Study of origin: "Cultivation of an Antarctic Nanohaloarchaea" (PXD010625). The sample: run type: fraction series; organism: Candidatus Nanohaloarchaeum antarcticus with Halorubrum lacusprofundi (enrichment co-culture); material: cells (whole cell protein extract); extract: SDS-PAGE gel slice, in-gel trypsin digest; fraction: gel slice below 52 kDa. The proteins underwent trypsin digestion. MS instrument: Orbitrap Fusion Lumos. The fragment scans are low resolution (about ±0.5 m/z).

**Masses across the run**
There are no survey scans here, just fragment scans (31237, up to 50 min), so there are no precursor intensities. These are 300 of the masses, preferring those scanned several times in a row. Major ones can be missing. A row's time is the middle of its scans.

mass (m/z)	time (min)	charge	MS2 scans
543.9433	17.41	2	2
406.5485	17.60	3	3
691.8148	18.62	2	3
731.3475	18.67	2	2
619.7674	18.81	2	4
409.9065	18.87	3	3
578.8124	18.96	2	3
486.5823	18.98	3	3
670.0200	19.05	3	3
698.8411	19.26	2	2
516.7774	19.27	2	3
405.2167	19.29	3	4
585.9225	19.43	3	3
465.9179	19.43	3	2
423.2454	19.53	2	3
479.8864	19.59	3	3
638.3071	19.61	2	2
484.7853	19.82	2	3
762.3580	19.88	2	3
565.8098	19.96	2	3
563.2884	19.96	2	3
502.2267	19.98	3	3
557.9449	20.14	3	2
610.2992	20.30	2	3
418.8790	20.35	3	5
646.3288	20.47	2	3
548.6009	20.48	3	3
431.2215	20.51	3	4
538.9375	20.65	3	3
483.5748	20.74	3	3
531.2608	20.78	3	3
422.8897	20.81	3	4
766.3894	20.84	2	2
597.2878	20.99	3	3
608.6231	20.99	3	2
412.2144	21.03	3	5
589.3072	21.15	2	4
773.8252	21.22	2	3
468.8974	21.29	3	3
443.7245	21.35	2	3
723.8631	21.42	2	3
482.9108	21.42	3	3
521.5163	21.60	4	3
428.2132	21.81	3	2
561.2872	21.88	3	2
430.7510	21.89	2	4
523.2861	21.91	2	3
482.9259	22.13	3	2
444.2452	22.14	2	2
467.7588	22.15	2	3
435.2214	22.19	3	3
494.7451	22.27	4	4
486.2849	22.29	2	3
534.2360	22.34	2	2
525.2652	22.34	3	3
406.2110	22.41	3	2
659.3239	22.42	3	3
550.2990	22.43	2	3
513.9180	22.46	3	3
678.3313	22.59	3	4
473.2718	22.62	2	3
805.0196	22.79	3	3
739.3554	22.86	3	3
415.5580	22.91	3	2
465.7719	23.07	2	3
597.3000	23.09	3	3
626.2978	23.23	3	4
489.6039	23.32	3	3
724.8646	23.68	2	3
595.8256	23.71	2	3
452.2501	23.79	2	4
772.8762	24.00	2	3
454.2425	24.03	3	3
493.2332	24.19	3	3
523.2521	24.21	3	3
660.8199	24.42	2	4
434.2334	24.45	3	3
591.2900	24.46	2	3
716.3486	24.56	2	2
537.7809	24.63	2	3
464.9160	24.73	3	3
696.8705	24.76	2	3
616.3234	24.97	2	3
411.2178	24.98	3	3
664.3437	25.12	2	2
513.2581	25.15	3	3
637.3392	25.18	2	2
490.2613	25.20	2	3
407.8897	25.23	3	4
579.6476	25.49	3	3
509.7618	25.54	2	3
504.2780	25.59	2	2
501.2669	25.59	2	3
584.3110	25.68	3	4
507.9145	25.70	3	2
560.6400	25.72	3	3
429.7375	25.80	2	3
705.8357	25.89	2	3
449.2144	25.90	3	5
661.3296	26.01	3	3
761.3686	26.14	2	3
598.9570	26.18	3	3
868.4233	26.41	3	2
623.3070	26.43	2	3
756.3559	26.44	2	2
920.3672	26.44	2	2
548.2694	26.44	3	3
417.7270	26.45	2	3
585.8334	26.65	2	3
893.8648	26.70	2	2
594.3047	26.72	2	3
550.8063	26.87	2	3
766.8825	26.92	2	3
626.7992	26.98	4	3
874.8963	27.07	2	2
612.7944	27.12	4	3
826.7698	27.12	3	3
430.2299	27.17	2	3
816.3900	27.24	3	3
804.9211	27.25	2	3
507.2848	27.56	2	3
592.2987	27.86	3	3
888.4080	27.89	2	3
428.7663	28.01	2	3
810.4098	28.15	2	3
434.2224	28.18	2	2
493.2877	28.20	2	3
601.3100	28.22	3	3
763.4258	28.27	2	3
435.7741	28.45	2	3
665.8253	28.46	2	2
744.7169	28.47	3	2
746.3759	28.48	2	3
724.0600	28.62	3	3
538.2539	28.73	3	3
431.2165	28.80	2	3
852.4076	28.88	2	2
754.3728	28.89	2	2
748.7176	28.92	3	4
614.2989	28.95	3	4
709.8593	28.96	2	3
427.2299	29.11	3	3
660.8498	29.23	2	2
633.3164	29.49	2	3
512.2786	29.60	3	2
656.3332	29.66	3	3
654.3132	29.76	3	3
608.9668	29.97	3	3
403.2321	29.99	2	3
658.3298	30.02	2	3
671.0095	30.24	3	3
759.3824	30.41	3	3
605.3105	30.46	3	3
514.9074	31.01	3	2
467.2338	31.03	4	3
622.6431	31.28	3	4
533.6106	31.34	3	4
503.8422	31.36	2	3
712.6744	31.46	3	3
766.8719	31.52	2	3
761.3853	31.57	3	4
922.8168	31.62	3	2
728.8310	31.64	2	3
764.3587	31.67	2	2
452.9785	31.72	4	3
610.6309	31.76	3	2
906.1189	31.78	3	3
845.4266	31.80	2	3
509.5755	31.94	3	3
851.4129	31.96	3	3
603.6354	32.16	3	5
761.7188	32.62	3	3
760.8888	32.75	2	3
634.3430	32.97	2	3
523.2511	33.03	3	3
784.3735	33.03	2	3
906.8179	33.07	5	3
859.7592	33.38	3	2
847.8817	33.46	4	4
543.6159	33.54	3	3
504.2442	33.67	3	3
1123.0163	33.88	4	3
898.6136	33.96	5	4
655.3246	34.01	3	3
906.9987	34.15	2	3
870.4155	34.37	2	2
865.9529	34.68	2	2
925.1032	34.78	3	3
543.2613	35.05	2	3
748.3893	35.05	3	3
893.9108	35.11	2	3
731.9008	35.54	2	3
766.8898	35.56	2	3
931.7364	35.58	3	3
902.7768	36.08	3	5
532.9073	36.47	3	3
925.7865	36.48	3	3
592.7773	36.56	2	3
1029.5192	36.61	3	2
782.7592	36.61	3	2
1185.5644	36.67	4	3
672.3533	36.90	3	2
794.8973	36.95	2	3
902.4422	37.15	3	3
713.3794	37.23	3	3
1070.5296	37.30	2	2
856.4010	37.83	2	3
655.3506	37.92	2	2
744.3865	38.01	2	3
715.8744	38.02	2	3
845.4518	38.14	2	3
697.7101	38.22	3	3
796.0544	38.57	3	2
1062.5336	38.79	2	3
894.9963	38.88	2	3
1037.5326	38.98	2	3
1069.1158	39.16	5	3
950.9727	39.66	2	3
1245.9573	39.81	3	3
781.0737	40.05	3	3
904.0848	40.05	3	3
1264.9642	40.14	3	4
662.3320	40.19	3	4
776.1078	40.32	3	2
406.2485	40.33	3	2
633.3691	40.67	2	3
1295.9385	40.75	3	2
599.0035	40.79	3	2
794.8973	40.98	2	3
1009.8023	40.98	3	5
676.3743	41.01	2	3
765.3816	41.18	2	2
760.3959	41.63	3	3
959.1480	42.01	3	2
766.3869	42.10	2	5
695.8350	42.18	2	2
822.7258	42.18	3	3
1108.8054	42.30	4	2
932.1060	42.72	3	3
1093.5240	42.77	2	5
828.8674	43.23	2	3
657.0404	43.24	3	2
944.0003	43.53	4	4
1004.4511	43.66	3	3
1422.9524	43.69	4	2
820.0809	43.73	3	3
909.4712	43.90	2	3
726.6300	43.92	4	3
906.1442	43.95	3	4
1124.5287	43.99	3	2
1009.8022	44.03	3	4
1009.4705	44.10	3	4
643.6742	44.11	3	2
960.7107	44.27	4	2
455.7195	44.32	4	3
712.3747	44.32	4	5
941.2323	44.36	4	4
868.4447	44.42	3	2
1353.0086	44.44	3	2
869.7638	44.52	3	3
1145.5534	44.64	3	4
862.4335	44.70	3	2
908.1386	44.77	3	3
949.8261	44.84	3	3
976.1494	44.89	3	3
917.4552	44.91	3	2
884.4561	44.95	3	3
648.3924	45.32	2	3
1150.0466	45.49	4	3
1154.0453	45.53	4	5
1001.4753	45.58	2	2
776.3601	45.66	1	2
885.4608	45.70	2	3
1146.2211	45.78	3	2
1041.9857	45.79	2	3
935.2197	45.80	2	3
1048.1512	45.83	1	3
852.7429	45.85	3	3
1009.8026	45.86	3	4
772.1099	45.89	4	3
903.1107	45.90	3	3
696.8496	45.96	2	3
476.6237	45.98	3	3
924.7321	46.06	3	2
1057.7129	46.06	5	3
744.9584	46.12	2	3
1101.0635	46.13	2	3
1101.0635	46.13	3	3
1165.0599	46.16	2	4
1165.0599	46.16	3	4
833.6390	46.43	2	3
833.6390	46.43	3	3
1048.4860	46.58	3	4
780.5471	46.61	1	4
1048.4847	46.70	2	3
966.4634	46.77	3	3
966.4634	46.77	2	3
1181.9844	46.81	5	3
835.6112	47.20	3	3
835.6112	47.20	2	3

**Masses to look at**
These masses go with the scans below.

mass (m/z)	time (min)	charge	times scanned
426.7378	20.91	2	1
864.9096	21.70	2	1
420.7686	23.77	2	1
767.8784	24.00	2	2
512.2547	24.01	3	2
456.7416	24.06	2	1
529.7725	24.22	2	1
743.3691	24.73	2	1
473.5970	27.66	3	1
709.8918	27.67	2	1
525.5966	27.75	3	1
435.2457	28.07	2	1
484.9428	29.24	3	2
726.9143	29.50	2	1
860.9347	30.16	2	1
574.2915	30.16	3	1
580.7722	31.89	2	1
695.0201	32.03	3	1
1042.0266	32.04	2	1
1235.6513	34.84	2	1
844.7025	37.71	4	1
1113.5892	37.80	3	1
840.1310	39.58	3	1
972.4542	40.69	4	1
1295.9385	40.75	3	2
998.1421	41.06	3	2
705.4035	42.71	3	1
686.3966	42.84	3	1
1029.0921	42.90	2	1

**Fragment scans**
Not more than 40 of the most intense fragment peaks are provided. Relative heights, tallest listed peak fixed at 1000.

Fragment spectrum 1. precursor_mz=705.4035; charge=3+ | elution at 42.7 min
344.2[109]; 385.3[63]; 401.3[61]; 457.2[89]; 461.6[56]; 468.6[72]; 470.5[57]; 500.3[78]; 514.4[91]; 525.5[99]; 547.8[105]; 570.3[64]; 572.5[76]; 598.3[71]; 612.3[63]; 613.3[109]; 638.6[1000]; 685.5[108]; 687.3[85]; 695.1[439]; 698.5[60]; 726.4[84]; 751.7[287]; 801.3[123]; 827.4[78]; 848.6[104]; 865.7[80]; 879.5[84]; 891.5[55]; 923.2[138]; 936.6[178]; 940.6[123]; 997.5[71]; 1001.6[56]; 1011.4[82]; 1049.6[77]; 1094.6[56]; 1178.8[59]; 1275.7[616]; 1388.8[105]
Proposed peptide: IGVDEVILPEIGH[+57.0215]LVGLAGR (confidence 0.75); or something else (confidence 0.25)
Fragment ions:
- y6, 572.5
- y7, 685.5
- y8, 879.5
- y10, 1049.6
- y10++, 525.5
- y12, 1275.7
- y12++, 638.6
- y13, 1388.8
- y13++, 695.1
- y14++, 751.7
- y15++, 801.3
- y16++, 865.7
- y17++, 923.2
- b4, 385.3
- b5, 514.4
- b6, 613.3
- b7, 726.4
- a7, 698.5
- y9 or b9, 936.6

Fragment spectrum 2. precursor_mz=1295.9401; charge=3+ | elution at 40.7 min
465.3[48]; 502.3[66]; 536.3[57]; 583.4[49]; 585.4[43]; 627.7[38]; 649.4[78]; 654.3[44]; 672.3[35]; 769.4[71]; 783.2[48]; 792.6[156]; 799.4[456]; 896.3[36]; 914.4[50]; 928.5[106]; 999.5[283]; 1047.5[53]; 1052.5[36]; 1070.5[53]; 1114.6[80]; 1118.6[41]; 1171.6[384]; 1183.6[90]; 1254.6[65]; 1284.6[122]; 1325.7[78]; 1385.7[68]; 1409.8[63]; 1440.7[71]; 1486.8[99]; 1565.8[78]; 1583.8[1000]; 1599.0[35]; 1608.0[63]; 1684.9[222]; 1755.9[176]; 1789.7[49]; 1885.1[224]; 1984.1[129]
Proposed peptide: GIVGDDDPDDALAADYDALVEATPTTLGDAEPGFSHVR (confidence 0.99)
Fragment ions:
- y7, 799.4
- y8, 928.5
- y9, 999.5
- y10, 1114.6
- y11, 1171.6
- y12, 1284.6
- y13, 1385.7
- y14, 1486.8
- y15, 1583.8
- y15++, 792.6
- y16, 1684.9
- y17, 1755.9
- y18, 1885.1
- y19, 1984.1
- y31++, 1608.0
- b7, 672.3
- b8, 769.4
- b11, 1070.5
- b12, 1183.6
- b13, 1254.6
- b14, 1325.7
- b15, 1440.7
- b18, 1789.7
- y15-H2O, 1565.8
- y31-H2O++, 1599.0
- b7-H2O, 654.3
- b11-H2O, 1052.5

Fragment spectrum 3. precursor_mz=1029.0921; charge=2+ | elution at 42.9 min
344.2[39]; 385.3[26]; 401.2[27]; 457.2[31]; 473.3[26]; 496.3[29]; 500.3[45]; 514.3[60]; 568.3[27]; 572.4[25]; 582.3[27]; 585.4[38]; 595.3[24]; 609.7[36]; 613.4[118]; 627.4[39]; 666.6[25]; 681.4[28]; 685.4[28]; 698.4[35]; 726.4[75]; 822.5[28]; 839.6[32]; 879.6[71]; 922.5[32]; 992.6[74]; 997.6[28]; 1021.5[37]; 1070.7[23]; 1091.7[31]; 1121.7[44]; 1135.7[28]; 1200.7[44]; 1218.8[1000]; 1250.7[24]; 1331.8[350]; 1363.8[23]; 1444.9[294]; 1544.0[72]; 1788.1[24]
Proposed peptide: IGVDEVILPEIGHLVGLAGR (confidence 0.99)
Fragment ions:
- y5, 473.3
- y6, 572.4
- y7, 685.4
- y8, 822.5
- y9, 879.6
- y10, 992.6
- y11, 1121.7
- y12, 1218.8
- y13, 1331.8
- y13++, 666.6
- y14, 1444.9
- y15, 1544.0
- y17, 1788.1
- b4, 385.3
- b5, 514.3
- b6, 613.4
- b7, 726.4
- b8, 839.6
- y12-H2O, 1200.7
- b5-H2O, 496.3
- b6-H2O, 595.3
- a6, 585.4
- a7, 698.4

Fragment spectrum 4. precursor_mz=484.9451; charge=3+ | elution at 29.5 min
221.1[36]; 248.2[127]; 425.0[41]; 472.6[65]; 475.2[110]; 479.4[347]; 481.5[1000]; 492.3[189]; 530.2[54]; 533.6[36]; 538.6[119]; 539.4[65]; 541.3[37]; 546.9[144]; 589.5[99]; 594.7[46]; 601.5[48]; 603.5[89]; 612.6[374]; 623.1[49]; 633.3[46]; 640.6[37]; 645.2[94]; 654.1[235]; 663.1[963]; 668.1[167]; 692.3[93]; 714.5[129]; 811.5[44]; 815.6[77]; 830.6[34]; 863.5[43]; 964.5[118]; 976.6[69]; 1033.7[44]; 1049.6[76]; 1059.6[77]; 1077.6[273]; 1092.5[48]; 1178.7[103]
Proposed peptide: KTFDLRPYALTK (confidence 0.99)
Fragment ions:
- y2, 248.2
- y6, 692.3
- y7++, 425.0
- y8++, 481.5
- y10++, 612.6
- y11++, 663.1
- b4, 492.3
- b9, 1092.5
- b9++, 546.9
- y9-NH3, 1059.6
- b4-NH3, 475.2
- b10++ or y10-H2O++, 603.5
- b11++ or y11-H2O++, 654.1

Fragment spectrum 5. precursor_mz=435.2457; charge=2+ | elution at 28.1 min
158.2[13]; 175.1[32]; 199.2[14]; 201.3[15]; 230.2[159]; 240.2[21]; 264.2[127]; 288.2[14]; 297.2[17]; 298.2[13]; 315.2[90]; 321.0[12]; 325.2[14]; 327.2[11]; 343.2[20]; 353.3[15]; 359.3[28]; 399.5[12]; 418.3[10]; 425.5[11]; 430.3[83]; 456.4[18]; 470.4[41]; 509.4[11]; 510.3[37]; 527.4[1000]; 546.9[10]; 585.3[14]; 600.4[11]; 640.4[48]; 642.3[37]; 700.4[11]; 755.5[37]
Proposed peptide: GGDLPAALR (confidence 0.99)
Fragment ions:
- y1, 175.1
- y3, 359.3
- y4, 430.3
- y5, 527.4
- y5++, 264.2
- y6, 640.4
- y7, 755.5
- b3, 230.2
- y5-NH3, 510.3
- a4, 315.2

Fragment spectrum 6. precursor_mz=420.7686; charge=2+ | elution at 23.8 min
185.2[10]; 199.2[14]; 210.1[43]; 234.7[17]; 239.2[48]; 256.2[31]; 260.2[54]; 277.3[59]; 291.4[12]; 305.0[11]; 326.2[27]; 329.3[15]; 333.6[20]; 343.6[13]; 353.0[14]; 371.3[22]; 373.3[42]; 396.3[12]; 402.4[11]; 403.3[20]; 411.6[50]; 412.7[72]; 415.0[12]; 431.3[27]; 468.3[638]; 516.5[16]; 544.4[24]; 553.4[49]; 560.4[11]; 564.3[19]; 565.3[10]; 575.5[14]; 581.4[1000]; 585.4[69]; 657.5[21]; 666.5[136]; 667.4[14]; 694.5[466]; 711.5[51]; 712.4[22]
Proposed peptide: VRPDIIK (confidence 0.99)
Fragment ions:
- y2, 260.2
- y3, 373.3
- y5, 585.4
- y6++, 371.3
- b2, 256.2
- b4, 468.3
- b5, 581.4
- b6, 694.5
- b2-NH3, 239.2
- a5, 553.4
- a6, 666.5

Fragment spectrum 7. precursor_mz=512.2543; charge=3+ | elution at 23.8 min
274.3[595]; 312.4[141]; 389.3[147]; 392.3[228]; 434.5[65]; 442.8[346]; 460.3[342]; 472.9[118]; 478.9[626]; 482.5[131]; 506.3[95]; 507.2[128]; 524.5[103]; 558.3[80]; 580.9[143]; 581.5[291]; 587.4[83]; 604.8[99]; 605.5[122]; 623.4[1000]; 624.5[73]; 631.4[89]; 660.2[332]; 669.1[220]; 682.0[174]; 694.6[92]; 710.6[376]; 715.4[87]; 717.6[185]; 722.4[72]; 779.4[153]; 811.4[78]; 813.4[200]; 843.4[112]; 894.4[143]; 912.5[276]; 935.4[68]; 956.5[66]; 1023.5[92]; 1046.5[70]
Proposed peptide: TPQGKEDGVYADVR (confidence 0.99)
Fragment ions:
- y2, 274.3
- y3, 389.3
- y4, 460.3
- y5, 623.4
- y6, 722.4
- y7, 779.4
- y8, 894.4
- y9, 1023.5
- y11++, 604.8
- y12++, 669.1
- y13++, 717.6
- y13+++, 478.9
- b8, 813.4
- b9, 912.5
- b12++, 631.4
- y5++ or b6-H2O++, 312.4
- precursor-H2O+++, 506.3
- y5 isotope, 624.5

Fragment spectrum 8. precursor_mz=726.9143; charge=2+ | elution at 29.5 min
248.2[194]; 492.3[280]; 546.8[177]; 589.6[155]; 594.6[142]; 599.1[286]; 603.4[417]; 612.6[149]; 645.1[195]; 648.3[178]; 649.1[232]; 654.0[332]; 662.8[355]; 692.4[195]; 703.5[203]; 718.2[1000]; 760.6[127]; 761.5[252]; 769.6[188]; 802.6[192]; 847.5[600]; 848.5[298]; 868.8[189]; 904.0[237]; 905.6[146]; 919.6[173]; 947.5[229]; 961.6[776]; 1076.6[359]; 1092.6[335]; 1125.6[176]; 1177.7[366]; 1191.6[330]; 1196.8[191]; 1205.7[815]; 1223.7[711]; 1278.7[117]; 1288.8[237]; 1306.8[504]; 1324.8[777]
Same neutral mass as scan 4, at another charge and at about the same time. Shared peaks include that scan's b4, b9, b9++, y2, y6, y10++ and y11++.
Proposed peptide: KTFDLRPYALTK (confidence 0.99)
Fragment ions:
- y2, 248.2
- y6, 692.4
- y8, 961.6
- y9, 1076.6
- y10, 1223.7
- y10++, 612.6
- y11, 1324.8
- y11++, 662.8
- b4, 492.3
- b6, 761.5
- b9, 1092.6
- b9++, 546.8
- b10, 1205.7
- b11, 1306.8
- b11-H2O, 1288.8
- a11, 1278.7
- b10++ or y10-H2O++, 603.4
- b11++ or y11-H2O++, 654.0
- precursor-H2O++, 718.2

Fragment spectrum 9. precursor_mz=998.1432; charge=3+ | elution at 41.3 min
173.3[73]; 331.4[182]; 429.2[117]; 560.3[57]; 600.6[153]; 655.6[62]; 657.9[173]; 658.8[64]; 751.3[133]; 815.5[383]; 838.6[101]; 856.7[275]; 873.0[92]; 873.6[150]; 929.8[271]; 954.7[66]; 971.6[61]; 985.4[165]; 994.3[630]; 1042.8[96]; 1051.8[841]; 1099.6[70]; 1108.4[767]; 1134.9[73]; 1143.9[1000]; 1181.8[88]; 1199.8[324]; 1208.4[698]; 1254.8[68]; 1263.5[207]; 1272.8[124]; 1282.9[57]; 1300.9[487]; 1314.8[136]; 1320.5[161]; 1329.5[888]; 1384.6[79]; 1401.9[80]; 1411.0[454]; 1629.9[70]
Proposed peptide: TAYGGQEALDELDEADDEVDAILLDRR (confidence 0.99)
Fragment ions:
- y2, 331.4
- y7, 856.7
- y8, 971.6
- y10, 1199.8
- y10++, 600.6
- y11, 1314.8
- y11++, 657.9
- y13++, 751.3
- y14, 1629.9
- y14++, 815.5
- y15++, 873.0
- y16++, 929.8
- y17++, 994.3
- y18++, 1051.8
- y19++, 1108.4
- y20++, 1143.9
- y21++, 1208.4
- y23++, 1300.9
- y24++, 1329.5
- y25++, 1411.0
- b2, 173.3
- y5-NH3, 655.6
- y7-H2O, 838.6
- y8-NH3, 954.7
- y10-H2O, 1181.8
- y18-H2O++, 1042.8
- y20-H2O++, 1134.9
- y22-H2O++, 1263.5
- y24-H2O++, 1320.5
- y25-H2O++, 1401.9
- b6-H2O, 560.3
- y7++ or y3-NH3, 429.2
- y17-H2O++ or y17-NH3++, 985.4

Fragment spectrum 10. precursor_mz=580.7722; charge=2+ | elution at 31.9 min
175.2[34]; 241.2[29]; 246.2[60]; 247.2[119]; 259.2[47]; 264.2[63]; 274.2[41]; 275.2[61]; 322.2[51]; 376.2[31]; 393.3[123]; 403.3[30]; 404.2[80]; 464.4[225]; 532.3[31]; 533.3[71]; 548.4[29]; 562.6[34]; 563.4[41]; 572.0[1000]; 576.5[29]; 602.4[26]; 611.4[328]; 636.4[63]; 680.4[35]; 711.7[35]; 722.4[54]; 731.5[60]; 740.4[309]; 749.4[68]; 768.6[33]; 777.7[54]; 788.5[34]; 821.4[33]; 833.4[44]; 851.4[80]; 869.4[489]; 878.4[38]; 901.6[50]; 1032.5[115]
Proposed peptide: QYEEFAAFR (confidence 0.99)
Fragment ions:
- y1, 175.2
- y2, 322.2
- y3, 393.3
- y4, 464.4
- y5, 611.4
- y6, 740.4
- y7, 869.4
- y8, 1032.5
- y3-NH3, 376.2
- y6-H2O, 722.4
- y7-H2O, 851.4
- b2-H2O, 274.2
- b2-NH3, 275.2
- b3-H2O, 403.3
- b3-NH3, 404.2
- b4-H2O, 532.3
- b4-NH3, 533.3
- b5-NH3, 680.4
- b7-H2O, 821.4
- a2, 264.2
- precursor-H2O++, 572.0

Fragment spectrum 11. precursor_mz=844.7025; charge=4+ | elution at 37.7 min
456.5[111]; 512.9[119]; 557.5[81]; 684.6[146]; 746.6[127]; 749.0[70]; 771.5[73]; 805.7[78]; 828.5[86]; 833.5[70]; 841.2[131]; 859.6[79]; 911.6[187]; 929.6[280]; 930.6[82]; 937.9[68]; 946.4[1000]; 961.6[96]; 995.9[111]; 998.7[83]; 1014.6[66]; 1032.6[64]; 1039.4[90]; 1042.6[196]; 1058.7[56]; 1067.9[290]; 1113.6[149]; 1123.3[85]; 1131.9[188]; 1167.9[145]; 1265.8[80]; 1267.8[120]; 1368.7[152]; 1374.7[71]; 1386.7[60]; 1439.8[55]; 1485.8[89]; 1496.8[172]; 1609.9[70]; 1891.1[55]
Proposed peptide: RLADEVSGTLAEGSVPLALGGDHSIAIGSLVGSAR (confidence 0.99)
Fragment ions:
- y8, 746.6
- y9, 859.6
- y10, 930.6
- y13, 1267.8
- y15, 1439.8
- y16, 1496.8
- y16++, 749.0
- y17, 1609.9
- y17++, 805.7
- y18++, 841.2
- y20, 1891.1
- y20++, 946.4
- y21++, 995.9
- y22++, 1039.4
- y23++, 1067.9
- y25++, 1167.9
- b6, 684.6
- b7, 771.5
- b8, 828.5
- b9, 929.6
- b10, 1042.6
- b11, 1113.6
- b11++, 557.5
- b14, 1386.7
- b15, 1485.8
- y23-H2O++, 1058.7
- y27-H2O++, 1265.8
- b9-H2O, 911.6
- b10-H2O++, 512.9
- b14-H2O, 1368.7
- a10, 1014.6
- b4 or b9-H2O++, 456.5

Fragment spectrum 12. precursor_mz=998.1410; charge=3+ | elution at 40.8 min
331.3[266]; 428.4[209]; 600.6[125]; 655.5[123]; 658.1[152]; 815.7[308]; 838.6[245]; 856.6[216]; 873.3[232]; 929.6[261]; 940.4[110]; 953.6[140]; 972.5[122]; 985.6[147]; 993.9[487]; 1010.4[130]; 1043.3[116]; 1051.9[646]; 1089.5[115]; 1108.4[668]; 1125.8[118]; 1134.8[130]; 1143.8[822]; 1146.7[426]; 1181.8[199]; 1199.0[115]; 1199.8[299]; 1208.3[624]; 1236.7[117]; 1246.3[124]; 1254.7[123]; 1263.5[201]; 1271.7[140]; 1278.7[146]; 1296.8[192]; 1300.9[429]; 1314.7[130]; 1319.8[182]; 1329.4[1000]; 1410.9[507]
The same precursor as scan 9. Shared peaks include that scan's y17++, y18++, y19++, y20++, y21++, y23++, y24++ and y25++.
Proposed peptide: TAYGGQEALDELDEADDEVDAILLDRR (confidence 0.99)
Fragment ions:
- y2, 331.3
- y7, 856.6
- y10, 1199.8
- y10++, 600.6
- y11, 1314.7
- y11++, 658.1
- y14++, 815.7
- y15++, 873.3
- y16++, 929.6
- y17++, 993.9
- y18++, 1051.9
- y19++, 1108.4
- y20++, 1143.8
- y21++, 1208.3
- y23++, 1300.9
- y24++, 1329.4
- y25++, 1410.9
- y5-NH3, 655.5
- y7-H2O, 838.6
- y10-H2O, 1181.8
- y11-H2O, 1296.8
- y20-H2O++, 1134.8

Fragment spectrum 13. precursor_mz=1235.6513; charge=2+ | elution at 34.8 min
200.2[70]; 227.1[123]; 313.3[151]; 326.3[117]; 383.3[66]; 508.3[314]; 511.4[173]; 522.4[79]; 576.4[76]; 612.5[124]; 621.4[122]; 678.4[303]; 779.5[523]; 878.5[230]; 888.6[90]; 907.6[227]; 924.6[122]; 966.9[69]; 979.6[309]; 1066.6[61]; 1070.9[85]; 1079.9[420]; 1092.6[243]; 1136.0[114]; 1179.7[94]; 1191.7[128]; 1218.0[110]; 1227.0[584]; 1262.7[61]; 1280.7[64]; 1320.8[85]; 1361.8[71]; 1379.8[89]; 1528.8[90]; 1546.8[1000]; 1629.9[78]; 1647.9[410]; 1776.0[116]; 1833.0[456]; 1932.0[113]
Proposed peptide: QALPEVGKTPEEVLTVTGIGC[+57.0215]SGK (confidence 0.99)
Fragment ions:
- y5, 508.3
- y7, 678.4
- y8, 779.5
- y9, 878.5
- y10, 979.6
- y11, 1092.6
- y12, 1191.7
- y13, 1320.8
- y15, 1546.8
- y16, 1647.9
- y17, 1776.0
- y17++, 888.6
- y18, 1833.0
- y19, 1932.0
- y19++, 966.9
- y21++, 1079.9
- b2, 200.2
- b3, 313.3
- b9, 924.6
- y15-H2O, 1528.8
- y16-H2O, 1629.9
- y21-H2O++, 1070.9
- b5-NH3, 522.4
- b9-NH3, 907.6
- b12-NH3, 1262.7
- b13-NH3, 1361.8
- a5, 511.4
- y6 or b6-NH3, 621.4
- precursor-H2O++, 1227.0

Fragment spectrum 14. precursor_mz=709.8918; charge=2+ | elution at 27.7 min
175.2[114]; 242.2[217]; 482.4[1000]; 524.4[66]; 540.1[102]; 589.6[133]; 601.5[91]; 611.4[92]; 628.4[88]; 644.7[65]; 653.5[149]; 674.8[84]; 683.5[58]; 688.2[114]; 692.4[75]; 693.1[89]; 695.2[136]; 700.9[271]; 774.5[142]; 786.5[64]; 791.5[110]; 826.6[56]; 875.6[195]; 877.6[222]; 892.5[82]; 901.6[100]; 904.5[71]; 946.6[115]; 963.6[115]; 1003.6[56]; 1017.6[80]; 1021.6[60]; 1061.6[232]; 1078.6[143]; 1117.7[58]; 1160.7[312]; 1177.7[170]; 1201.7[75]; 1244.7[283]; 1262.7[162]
Proposed peptide: LQVDATYSPIRR (confidence 0.99)
Fragment ions:
- y1, 175.2
- y5, 628.4
- y7, 892.5
- y8, 963.6
- y8++, 482.4
- y9, 1078.6
- y9++, 540.1
- y10, 1177.7
- y10++, 589.6
- y11++, 653.5
- b2, 242.2
- b11, 1244.7
- y4-NH3, 524.4
- y7-NH3, 875.6
- y8-NH3, 946.6
- y9-NH3, 1061.6
- y10-NH3, 1160.7
- y5-NH3 or b6-NH3, 611.4
- y6-NH3 or b7-NH3, 774.5
- y6 or b7, 791.5
- precursor-H2O++, 700.9

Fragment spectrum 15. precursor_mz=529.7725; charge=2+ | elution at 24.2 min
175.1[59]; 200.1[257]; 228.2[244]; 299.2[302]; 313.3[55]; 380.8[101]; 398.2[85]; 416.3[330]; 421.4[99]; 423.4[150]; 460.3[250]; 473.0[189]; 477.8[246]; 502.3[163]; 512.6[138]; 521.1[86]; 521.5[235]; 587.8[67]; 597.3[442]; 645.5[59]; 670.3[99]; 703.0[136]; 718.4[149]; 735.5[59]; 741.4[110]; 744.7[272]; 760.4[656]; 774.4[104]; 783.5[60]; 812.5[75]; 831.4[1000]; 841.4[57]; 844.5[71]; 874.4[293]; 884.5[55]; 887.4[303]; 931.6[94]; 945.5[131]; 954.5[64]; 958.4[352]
Proposed peptide: NLAYHGIDR (confidence 0.95)
Fragment ions:
- y1, 175.1
- y4, 460.3
- y5, 597.3
- y6, 760.4
- y6++, 380.8
- y7, 831.4
- y7++, 416.3
- y8++, 473.0
- b2, 228.2
- b3, 299.2
- b8, 884.5
- a2, 200.1
- precursor-H2O++, 521.1

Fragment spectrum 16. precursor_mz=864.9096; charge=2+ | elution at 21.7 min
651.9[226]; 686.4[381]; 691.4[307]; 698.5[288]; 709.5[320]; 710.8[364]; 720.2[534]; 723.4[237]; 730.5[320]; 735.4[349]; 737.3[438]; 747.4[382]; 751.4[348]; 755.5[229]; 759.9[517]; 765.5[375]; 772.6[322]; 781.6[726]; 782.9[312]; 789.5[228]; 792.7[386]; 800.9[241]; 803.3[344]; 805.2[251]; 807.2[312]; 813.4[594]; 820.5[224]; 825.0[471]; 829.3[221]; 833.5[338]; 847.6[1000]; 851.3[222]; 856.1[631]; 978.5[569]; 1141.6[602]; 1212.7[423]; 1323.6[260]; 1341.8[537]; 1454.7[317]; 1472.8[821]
Proposed peptide: KQMEAYGDDSESIKK (confidence 0.99)
Fragment ions:
- y6, 691.4
- y9, 978.5
- y10, 1141.6
- y11, 1212.7
- y12, 1341.8
- y13, 1472.8
- y14++, 800.9
- b6, 751.4
- b13, 1454.7
- y7-NH3, 789.5
- b12-H2O, 1323.6
- a6, 723.4
- precursor-H2O++, 856.1

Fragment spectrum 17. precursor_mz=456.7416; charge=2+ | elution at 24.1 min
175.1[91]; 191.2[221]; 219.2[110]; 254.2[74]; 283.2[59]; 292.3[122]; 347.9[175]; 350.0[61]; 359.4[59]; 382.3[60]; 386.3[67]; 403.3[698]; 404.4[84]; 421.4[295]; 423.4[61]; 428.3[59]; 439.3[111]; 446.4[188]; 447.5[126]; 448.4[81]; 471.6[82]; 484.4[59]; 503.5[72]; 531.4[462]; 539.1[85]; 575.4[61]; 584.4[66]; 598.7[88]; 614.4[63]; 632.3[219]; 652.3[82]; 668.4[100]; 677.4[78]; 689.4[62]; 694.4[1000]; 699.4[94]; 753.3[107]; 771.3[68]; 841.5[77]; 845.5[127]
Proposed peptide: AFYKPMR (confidence 0.80); or something else (confidence 0.20)
Fragment ions:
- y1, 175.1
- y3, 403.3
- y4, 531.4
- y5, 694.4
- y5++, 347.9
- y6, 841.5
- y6++, 421.4
- b2, 219.2
- b3, 382.3
- y3-NH3, 386.3
- y5-NH3, 677.4
- a2, 191.2
- y3 isotope, 404.4

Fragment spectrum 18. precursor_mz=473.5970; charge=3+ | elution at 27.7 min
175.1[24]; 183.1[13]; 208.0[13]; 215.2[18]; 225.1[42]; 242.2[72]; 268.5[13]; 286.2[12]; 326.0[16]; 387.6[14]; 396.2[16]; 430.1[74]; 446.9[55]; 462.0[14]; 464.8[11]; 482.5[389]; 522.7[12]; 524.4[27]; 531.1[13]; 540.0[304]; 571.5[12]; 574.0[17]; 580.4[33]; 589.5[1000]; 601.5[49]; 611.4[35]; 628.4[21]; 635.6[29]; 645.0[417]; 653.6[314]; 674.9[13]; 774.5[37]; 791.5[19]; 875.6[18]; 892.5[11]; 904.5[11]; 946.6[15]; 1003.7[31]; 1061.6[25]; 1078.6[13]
Same neutral mass as scan 14, in a different charge state and at about the same time. Shared peaks include scan 14's b2, y1, y7, y8++, y9, y9++, y10++ and y11++.
Proposed peptide: LQVDATYSPIRR (confidence 0.99)
Fragment ions:
- y1, 175.1
- y7, 892.5
- y7++, 446.9
- y8++, 482.5
- y9, 1078.6
- y9++, 540.0
- y10++, 589.5
- y11++, 653.6
- b2, 242.2
- y4-NH3, 524.4
- y9-NH3, 1061.6
- y10-H2O++, 580.4
- b2-NH3, 225.1

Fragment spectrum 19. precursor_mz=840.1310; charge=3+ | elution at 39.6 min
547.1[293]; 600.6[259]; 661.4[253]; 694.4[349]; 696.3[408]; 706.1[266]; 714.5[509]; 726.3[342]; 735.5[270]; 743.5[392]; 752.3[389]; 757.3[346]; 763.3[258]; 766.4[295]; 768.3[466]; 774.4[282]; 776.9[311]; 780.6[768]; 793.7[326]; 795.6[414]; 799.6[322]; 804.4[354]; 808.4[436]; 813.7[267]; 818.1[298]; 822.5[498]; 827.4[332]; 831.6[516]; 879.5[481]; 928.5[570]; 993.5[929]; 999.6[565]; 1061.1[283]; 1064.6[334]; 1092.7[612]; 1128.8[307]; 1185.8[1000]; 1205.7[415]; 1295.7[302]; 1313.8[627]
Proposed peptide: RVVYDFVNVIQGEATLNQALIR (confidence 0.99)
Fragment ions:
- y5, 600.6
- y6, 714.5
- y7, 827.4
- y8, 928.5
- y9, 999.6
- y10, 1128.8
- y11, 1185.8
- y12, 1313.8
- b6, 780.6
- b7, 879.5
- b8, 993.5
- b9, 1092.7
- b9++, 547.1
- b10, 1205.7
- b12++, 696.3
- y14++ or b6-NH3, 763.3

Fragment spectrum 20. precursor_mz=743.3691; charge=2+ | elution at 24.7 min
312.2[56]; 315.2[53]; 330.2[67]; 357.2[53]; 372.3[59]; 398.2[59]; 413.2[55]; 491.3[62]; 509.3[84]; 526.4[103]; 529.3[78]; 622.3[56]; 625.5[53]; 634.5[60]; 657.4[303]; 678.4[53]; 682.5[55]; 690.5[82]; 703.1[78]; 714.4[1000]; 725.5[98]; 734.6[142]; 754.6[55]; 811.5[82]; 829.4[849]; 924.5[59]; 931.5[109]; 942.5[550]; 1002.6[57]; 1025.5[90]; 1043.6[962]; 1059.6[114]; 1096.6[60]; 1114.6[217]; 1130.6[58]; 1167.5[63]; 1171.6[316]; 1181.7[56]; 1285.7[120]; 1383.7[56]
Proposed peptide: LSNGATLDGPGGEAAR (confidence 0.99)
Fragment ions:
- y8, 714.4
- y9, 829.4
- y10, 942.5
- y11, 1043.6
- y12, 1114.6
- y13, 1171.6
- y14, 1285.7
- b3, 315.2
- b4, 372.3
- y10-H2O, 924.5
- y11-H2O, 1025.5
- y12-H2O, 1096.6
- y14-H2O++, 634.5
- b6-H2O, 526.4
- b8-H2O, 754.6
- b9-H2O, 811.5
- y7 or b7, 657.4
- precursor-H2O++, 734.6

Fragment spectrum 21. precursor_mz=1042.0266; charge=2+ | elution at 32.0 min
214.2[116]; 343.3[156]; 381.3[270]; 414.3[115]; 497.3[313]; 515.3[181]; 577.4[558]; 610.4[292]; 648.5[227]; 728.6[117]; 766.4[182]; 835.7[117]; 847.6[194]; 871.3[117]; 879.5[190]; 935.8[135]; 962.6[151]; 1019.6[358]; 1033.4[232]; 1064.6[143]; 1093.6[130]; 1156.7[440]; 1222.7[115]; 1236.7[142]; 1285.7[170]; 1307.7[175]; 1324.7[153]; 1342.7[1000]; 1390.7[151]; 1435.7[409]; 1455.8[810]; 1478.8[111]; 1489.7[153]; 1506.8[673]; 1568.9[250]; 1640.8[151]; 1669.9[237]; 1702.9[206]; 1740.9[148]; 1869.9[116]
Proposed peptide: NVEATILGEHGDAQAPVFSK (confidence 0.99)
Fragment ions:
- y3, 381.3
- y5, 577.4
- y6, 648.5
- y8, 847.6
- y9, 962.6
- y10, 1019.6
- y11, 1156.7
- y12, 1285.7
- y13, 1342.7
- y14, 1455.8
- y14++, 728.6
- y15, 1568.9
- y16, 1669.9
- y16++, 835.7
- y17, 1740.9
- y17++, 871.3
- y18, 1869.9
- y18++, 935.8
- b2, 214.2
- b3, 343.3
- b4, 414.3
- b5, 515.3
- b10, 1064.6
- b12, 1236.7
- b13, 1307.7
- b14, 1435.7
- b15, 1506.8
- b17, 1702.9
- y13-H2O, 1324.7
- b5-H2O, 497.3
- b6-H2O, 610.4
- b15-NH3, 1489.7
- a11, 1093.6
- a15, 1478.8
- precursor-H2O++, 1033.4

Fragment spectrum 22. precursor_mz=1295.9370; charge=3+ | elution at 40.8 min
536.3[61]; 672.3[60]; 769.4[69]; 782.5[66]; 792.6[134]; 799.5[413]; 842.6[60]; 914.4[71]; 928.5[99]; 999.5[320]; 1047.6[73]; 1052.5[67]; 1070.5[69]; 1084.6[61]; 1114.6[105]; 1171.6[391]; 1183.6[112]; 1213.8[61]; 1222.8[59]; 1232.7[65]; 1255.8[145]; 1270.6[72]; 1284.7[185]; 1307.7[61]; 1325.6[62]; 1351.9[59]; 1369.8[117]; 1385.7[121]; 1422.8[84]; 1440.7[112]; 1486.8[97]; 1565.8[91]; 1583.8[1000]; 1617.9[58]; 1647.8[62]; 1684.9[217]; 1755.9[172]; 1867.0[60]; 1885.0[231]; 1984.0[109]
The same precursor as scan 2 and at about the same time. Shared peaks include scan 2's y13, y14, y15, y15++, y16, y17, y18 and y19.
Proposed peptide: GIVGDDDPDDALAADYDALVEATPTTLGDAEPGFSHVR (confidence 0.99)
Fragment ions:
- y7, 799.5
- y8, 928.5
- y9, 999.5
- y10, 1114.6
- y11, 1171.6
- y12, 1284.7
- y13, 1385.7
- y14, 1486.8
- y15, 1583.8
- y15++, 792.6
- y16, 1684.9
- y17, 1755.9
- y18, 1885.0
- y19, 1984.0
- y21++, 1084.6
- b7, 672.3
- b8, 769.4
- b11, 1070.5
- b12, 1183.6
- b14, 1325.6
- b15, 1440.7
- y7-NH3, 782.5
- y15-H2O, 1565.8
- y18-H2O, 1867.0
- b11-H2O, 1052.5

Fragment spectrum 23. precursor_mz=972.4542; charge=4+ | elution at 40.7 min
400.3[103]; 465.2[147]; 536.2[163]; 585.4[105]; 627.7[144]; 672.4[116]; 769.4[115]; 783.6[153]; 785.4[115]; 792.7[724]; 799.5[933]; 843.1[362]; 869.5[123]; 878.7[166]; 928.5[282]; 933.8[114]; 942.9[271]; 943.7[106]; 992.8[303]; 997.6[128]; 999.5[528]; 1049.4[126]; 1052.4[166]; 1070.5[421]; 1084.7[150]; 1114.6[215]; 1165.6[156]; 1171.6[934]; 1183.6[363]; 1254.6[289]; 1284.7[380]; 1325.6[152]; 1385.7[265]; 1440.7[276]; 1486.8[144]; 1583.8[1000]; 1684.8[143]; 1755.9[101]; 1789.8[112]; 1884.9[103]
Proposed peptide: GIVGDDDPDDALAADYDALVEATPTTLGDAEPGFSHVR selected as M+1 (confidence 0.99)
Fragment ions:
- y7, 799.5
- y7++, 400.3
- y8, 928.5
- y9, 999.5
- y10, 1114.6
- y11, 1171.6
- y12, 1284.7
- y13, 1385.7
- y14, 1486.8
- y15, 1583.8
- y15++, 792.7
- y16, 1684.8
- y16++, 843.1
- y17, 1755.9
- y17++, 878.7
- y18, 1884.9
- y19++, 992.8
- y20++, 1049.4
- y21++, 1084.7
- b7, 672.4
- b8, 769.4
- b11, 1070.5
- b12, 1183.6
- b13, 1254.6
- b14, 1325.6
- b15, 1440.7
- b18, 1789.8
- b11-H2O, 1052.4
- b12-H2O, 1165.6
- b19-H2O++ or y18++, 942.9

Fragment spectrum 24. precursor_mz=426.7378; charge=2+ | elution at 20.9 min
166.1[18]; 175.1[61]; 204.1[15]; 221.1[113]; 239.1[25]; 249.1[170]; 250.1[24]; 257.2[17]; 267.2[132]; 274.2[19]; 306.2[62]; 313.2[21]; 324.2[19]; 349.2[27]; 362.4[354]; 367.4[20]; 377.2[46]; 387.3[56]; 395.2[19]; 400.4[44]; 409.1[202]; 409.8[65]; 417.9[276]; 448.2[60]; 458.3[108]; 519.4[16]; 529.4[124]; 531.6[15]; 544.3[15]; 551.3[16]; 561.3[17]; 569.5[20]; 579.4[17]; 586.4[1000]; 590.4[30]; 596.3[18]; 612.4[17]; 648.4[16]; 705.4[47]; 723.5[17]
Proposed peptide: EHGAALVR (confidence 0.99)
Fragment ions:
- y1, 175.1
- y3, 387.3
- y4, 458.3
- y5, 529.4
- y6, 586.4
- y7++, 362.4
- b2, 267.2
- y6-NH3, 569.5
- y7-H2O, 705.4
- b2-H2O, 249.1
- b3-H2O, 306.2
- b4-H2O, 377.2
- b5-H2O, 448.2
- a2, 239.1
- precursor-H2O++, 417.9

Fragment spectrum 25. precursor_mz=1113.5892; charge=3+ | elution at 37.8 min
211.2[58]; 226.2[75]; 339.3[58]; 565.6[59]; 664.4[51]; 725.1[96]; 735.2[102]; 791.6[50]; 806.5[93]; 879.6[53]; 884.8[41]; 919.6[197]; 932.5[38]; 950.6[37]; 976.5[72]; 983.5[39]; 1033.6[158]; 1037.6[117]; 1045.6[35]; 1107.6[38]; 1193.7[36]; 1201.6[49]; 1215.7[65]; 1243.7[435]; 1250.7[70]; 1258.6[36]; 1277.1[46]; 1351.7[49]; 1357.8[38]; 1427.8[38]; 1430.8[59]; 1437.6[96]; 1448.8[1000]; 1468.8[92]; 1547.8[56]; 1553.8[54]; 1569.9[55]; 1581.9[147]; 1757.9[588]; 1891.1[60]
Proposed peptide: TGGPDHVAAIGGPLPQIPLVPTGGVSAENAGAYVR (confidence 0.99)
Fragment ions:
- y9, 950.6
- y10, 1037.6
- y12, 1193.7
- y13, 1250.7
- y14, 1351.7
- y15, 1448.8
- y15++, 725.1
- y16, 1547.8
- y18, 1757.9
- b7, 664.4
- b9, 806.5
- b10, 919.6
- b11, 976.5
- b12, 1033.6
- b14, 1243.7
- b16, 1468.8
- b16++, 735.2
- b17, 1581.9
- b17++, 791.6
- b20, 1891.1
- y9-H2O, 932.5
- y15-H2O, 1430.8
- a14, 1215.7

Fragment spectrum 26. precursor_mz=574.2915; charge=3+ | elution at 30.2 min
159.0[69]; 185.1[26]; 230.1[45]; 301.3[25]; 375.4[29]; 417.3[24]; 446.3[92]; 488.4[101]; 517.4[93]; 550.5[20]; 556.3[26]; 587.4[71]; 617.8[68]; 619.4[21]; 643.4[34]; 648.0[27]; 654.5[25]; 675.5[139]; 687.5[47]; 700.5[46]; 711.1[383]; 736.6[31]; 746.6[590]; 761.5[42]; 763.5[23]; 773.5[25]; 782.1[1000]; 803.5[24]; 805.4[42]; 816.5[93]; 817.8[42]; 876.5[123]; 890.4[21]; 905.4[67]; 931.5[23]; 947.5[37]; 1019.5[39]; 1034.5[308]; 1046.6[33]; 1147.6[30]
Proposed peptide: SAAAADRFDEIGAAVTR (confidence 0.99)
Fragment ions:
- y3, 375.4
- y4, 446.3
- y5, 517.4
- y7, 687.5
- y8, 816.5
- y9, 931.5
- y11++, 617.8
- y12++, 675.5
- y13++, 711.1
- y14++, 746.6
- y15++, 782.1
- b3, 230.1
- b4, 301.3
- b7, 643.4
- b9, 905.4
- b10, 1034.5
- b11, 1147.6
- y6-H2O, 556.3

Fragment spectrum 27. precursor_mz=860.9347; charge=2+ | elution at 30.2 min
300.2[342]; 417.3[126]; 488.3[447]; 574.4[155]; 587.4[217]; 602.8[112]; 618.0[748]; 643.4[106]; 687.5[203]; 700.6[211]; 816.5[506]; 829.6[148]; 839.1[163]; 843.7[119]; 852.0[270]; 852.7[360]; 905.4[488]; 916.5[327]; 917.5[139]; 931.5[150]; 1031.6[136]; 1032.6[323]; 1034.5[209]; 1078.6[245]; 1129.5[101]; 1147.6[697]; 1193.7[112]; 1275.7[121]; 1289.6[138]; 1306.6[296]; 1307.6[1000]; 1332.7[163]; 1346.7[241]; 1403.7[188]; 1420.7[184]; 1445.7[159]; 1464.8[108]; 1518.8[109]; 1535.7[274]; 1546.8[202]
Same neutral mass as scan 26, at another charge and at about the same time. Shared peaks include that scan's b7, b9, b10, b11, y7, y8, y9 and y11++.
Proposed peptide: SAAAADRFDEIGAAVTR (confidence 0.99)
Fragment ions:
- y6, 574.4
- y7, 687.5
- y8, 816.5
- y9, 931.5
- y10, 1078.6
- y11++, 618.0
- y13, 1420.7
- b7, 643.4
- b9, 905.4
- b10, 1034.5
- b11, 1147.6
- b12++, 602.8
- b13, 1275.7
- b14, 1346.7
- b15, 1445.7
- b16, 1546.8
- y12-NH3, 1332.7
- y13-NH3, 1403.7
- b11-H2O, 1129.5
- a16, 1518.8
- precursor-H2O++, 852.0

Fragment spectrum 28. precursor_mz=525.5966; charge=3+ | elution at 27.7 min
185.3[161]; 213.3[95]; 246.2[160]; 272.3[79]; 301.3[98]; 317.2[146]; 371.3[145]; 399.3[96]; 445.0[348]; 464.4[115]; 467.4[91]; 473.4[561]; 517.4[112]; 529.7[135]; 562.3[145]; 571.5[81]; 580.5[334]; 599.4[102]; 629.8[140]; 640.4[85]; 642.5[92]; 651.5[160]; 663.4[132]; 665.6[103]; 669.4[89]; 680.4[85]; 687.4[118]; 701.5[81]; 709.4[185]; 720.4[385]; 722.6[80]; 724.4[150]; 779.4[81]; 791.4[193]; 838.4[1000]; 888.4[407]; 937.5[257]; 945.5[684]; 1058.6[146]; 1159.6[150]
Proposed peptide: MNAVTLGPAGTYSHR (confidence 0.99)
Fragment ions:
- y3, 399.3
- y4, 562.3
- y5, 663.4
- y6, 720.4
- y7, 791.4
- y8, 888.4
- y8++, 445.0
- y9, 945.5
- y9++, 473.4
- y10, 1058.6
- y10++, 529.7
- y11, 1159.6
- y11++, 580.5
- y12++, 629.8
- y13++, 665.6
- y14++, 722.6
- b2, 246.2
- b3, 317.2
- b5, 517.4
- b7, 687.4
- y9-H2O++, 464.4
- y11-H2O++, 571.5
- b7-H2O, 669.4

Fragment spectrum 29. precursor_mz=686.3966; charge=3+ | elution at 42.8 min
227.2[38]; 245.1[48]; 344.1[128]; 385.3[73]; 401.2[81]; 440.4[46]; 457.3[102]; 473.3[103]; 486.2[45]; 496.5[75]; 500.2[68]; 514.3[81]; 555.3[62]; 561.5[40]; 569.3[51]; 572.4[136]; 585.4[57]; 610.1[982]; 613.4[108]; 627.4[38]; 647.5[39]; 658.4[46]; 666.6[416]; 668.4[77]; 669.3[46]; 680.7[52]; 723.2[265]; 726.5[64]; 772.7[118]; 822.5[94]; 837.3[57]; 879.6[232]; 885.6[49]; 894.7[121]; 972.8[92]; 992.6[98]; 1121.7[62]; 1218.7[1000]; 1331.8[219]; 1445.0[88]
The same neutral mass as scan 3, at another charge and at about the same time. Recurring here: that scan's y8, y9, y10, y11, y12, y13, y13++ and y14.
Proposed peptide: IGVDEVILPEIGHLVGLAGR (confidence 0.99)
Fragment ions:
- y5, 473.3
- y6, 572.4
- y8, 822.5
- y9, 879.6
- y9++, 440.4
- y10, 992.6
- y11, 1121.7
- y11++, 561.5
- y12, 1218.7
- y12++, 610.1
- y13, 1331.8
- y13++, 666.6
- y14, 1445.0
- y14++, 723.2
- y15++, 772.7
- y16++, 837.3
- y17++, 894.7
- y19++, 972.8
- b4, 385.3
- b5, 514.3
- b6, 613.4
- b7, 726.5
- y6-NH3, 555.3
- y7-NH3, 668.4
- y17-H2O++, 885.6
- a5, 486.2
- a6, 585.4
- y12-H2O+++ or y12-NH3+++, 401.2
- precursor-H2O+++, 680.7

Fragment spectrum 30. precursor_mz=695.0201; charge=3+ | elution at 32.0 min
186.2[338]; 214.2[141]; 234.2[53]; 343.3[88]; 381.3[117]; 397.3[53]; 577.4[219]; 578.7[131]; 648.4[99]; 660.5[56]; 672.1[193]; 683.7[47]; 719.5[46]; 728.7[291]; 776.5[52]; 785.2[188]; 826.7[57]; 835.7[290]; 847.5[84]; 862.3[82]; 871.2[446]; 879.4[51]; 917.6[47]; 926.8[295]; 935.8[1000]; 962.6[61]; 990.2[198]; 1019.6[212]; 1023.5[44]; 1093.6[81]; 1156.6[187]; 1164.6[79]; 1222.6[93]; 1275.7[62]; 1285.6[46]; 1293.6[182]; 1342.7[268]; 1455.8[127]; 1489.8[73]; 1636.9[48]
Same neutral mass as scan 21, at another charge and at about the same time. The peaks in common include that scan's y11, y12, y13, y14, y14++, y16++, y17++ and y18++.
Proposed peptide: NVEATILGEHGDAQAPVFSK (confidence 0.99)
Fragment ions:
- y2, 234.2
- y3, 381.3
- y5, 577.4
- y6, 648.4
- y7, 776.5
- y8, 847.5
- y9, 962.6
- y10, 1019.6
- y11, 1156.6
- y11++, 578.7
- y12, 1285.6
- y13, 1342.7
- y13++, 672.1
- y14, 1455.8
- y14++, 728.7
- y15++, 785.2
- y16++, 835.7
- y17++, 871.2
- y18++, 935.8
- b2, 214.2
- b3, 343.3
- y14-H2O++, 719.5
- y16-H2O++, 826.7
- y17-H2O++, 862.3
- y18-H2O++, 926.8
- b4-NH3, 397.3
- b15-NH3, 1489.8
- a2, 186.2
- a11, 1093.6

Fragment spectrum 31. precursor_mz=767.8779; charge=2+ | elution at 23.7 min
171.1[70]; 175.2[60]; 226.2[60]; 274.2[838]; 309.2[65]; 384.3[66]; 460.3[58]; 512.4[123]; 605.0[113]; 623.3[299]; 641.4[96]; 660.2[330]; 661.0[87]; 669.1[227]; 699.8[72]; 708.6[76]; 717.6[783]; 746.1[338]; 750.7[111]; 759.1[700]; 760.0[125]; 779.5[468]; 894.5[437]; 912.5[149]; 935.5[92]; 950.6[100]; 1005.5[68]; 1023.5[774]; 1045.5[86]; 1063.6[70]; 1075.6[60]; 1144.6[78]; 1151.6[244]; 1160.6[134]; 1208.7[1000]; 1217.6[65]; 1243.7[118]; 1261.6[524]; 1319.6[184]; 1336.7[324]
Same neutral mass as scan 7, at another charge and at about the same time. Shared peaks include that scan's y2, y4, y7, y8, y9, y11++, y12++ and y13++.
Proposed peptide: TPQGKEDGVYADVR (confidence 0.99)
Fragment ions:
- y1, 175.2
- y2, 274.2
- y4, 460.3
- y7, 779.5
- y8, 894.5
- y9, 1023.5
- y10, 1151.6
- y11, 1208.7
- y11++, 605.0
- y12, 1336.7
- y12++, 669.1
- y13++, 717.6
- b4, 384.3
- b5, 512.4
- b6, 641.4
- b9, 912.5
- b10, 1075.6
- b12, 1261.6
- y9-H2O, 1005.5
- y12-NH3, 1319.6
- b3-H2O, 309.2
- b12-H2O, 1243.7
- a2, 171.1
- y5 or b6-H2O, 623.3
- precursor-H2O++, 759.1

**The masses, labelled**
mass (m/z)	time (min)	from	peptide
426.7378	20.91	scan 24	EHGAALVR
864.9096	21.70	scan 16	KQMEAYGDDSESIKK
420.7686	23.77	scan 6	VRPDIIK
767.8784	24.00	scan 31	TPQGKEDGVYADVR
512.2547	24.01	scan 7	TPQGKEDGVYADVR
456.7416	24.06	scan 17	AFYKPMR (uncertain)
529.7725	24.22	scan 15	NLAYHGIDR
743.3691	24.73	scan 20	LSNGATLDGPGGEAAR
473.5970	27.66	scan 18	LQVDATYSPIRR
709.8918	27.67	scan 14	LQVDATYSPIRR
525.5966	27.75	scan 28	MNAVTLGPAGTYSHR
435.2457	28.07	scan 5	GGDLPAALR
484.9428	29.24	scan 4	KTFDLRPYALTK
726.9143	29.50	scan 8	KTFDLRPYALTK
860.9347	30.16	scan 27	SAAAADRFDEIGAAVTR
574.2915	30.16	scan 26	SAAAADRFDEIGAAVTR
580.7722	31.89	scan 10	QYEEFAAFR
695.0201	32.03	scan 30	NVEATILGEHGDAQAPVFSK
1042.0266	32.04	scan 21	NVEATILGEHGDAQAPVFSK
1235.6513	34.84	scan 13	QALPEVGKTPEEVLTVTGIGC[+57.0215]SGK
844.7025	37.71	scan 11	RLADEVSGTLAEGSVPLALGGDHSIAIGSLVGSAR
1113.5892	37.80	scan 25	TGGPDHVAAIGGPLPQIPLVPTGGVSAENAGAYVR
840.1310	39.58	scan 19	RVVYDFVNVIQGEATLNQALIR
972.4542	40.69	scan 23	GIVGDDDPDDALAADYDALVEATPTTLGDAEPGFSHVR selected as M+1
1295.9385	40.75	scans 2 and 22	GIVGDDDPDDALAADYDALVEATPTTLGDAEPGFSHVR
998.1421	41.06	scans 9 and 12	TAYGGQEALDELDEADDEVDAILLDRR
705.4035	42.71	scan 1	IGVDEVILPEIGH[+57.0215]LVGLAGR (uncertain)
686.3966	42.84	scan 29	IGVDEVILPEIGHLVGLAGR
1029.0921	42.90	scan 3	IGVDEVILPEIGHLVGLAGR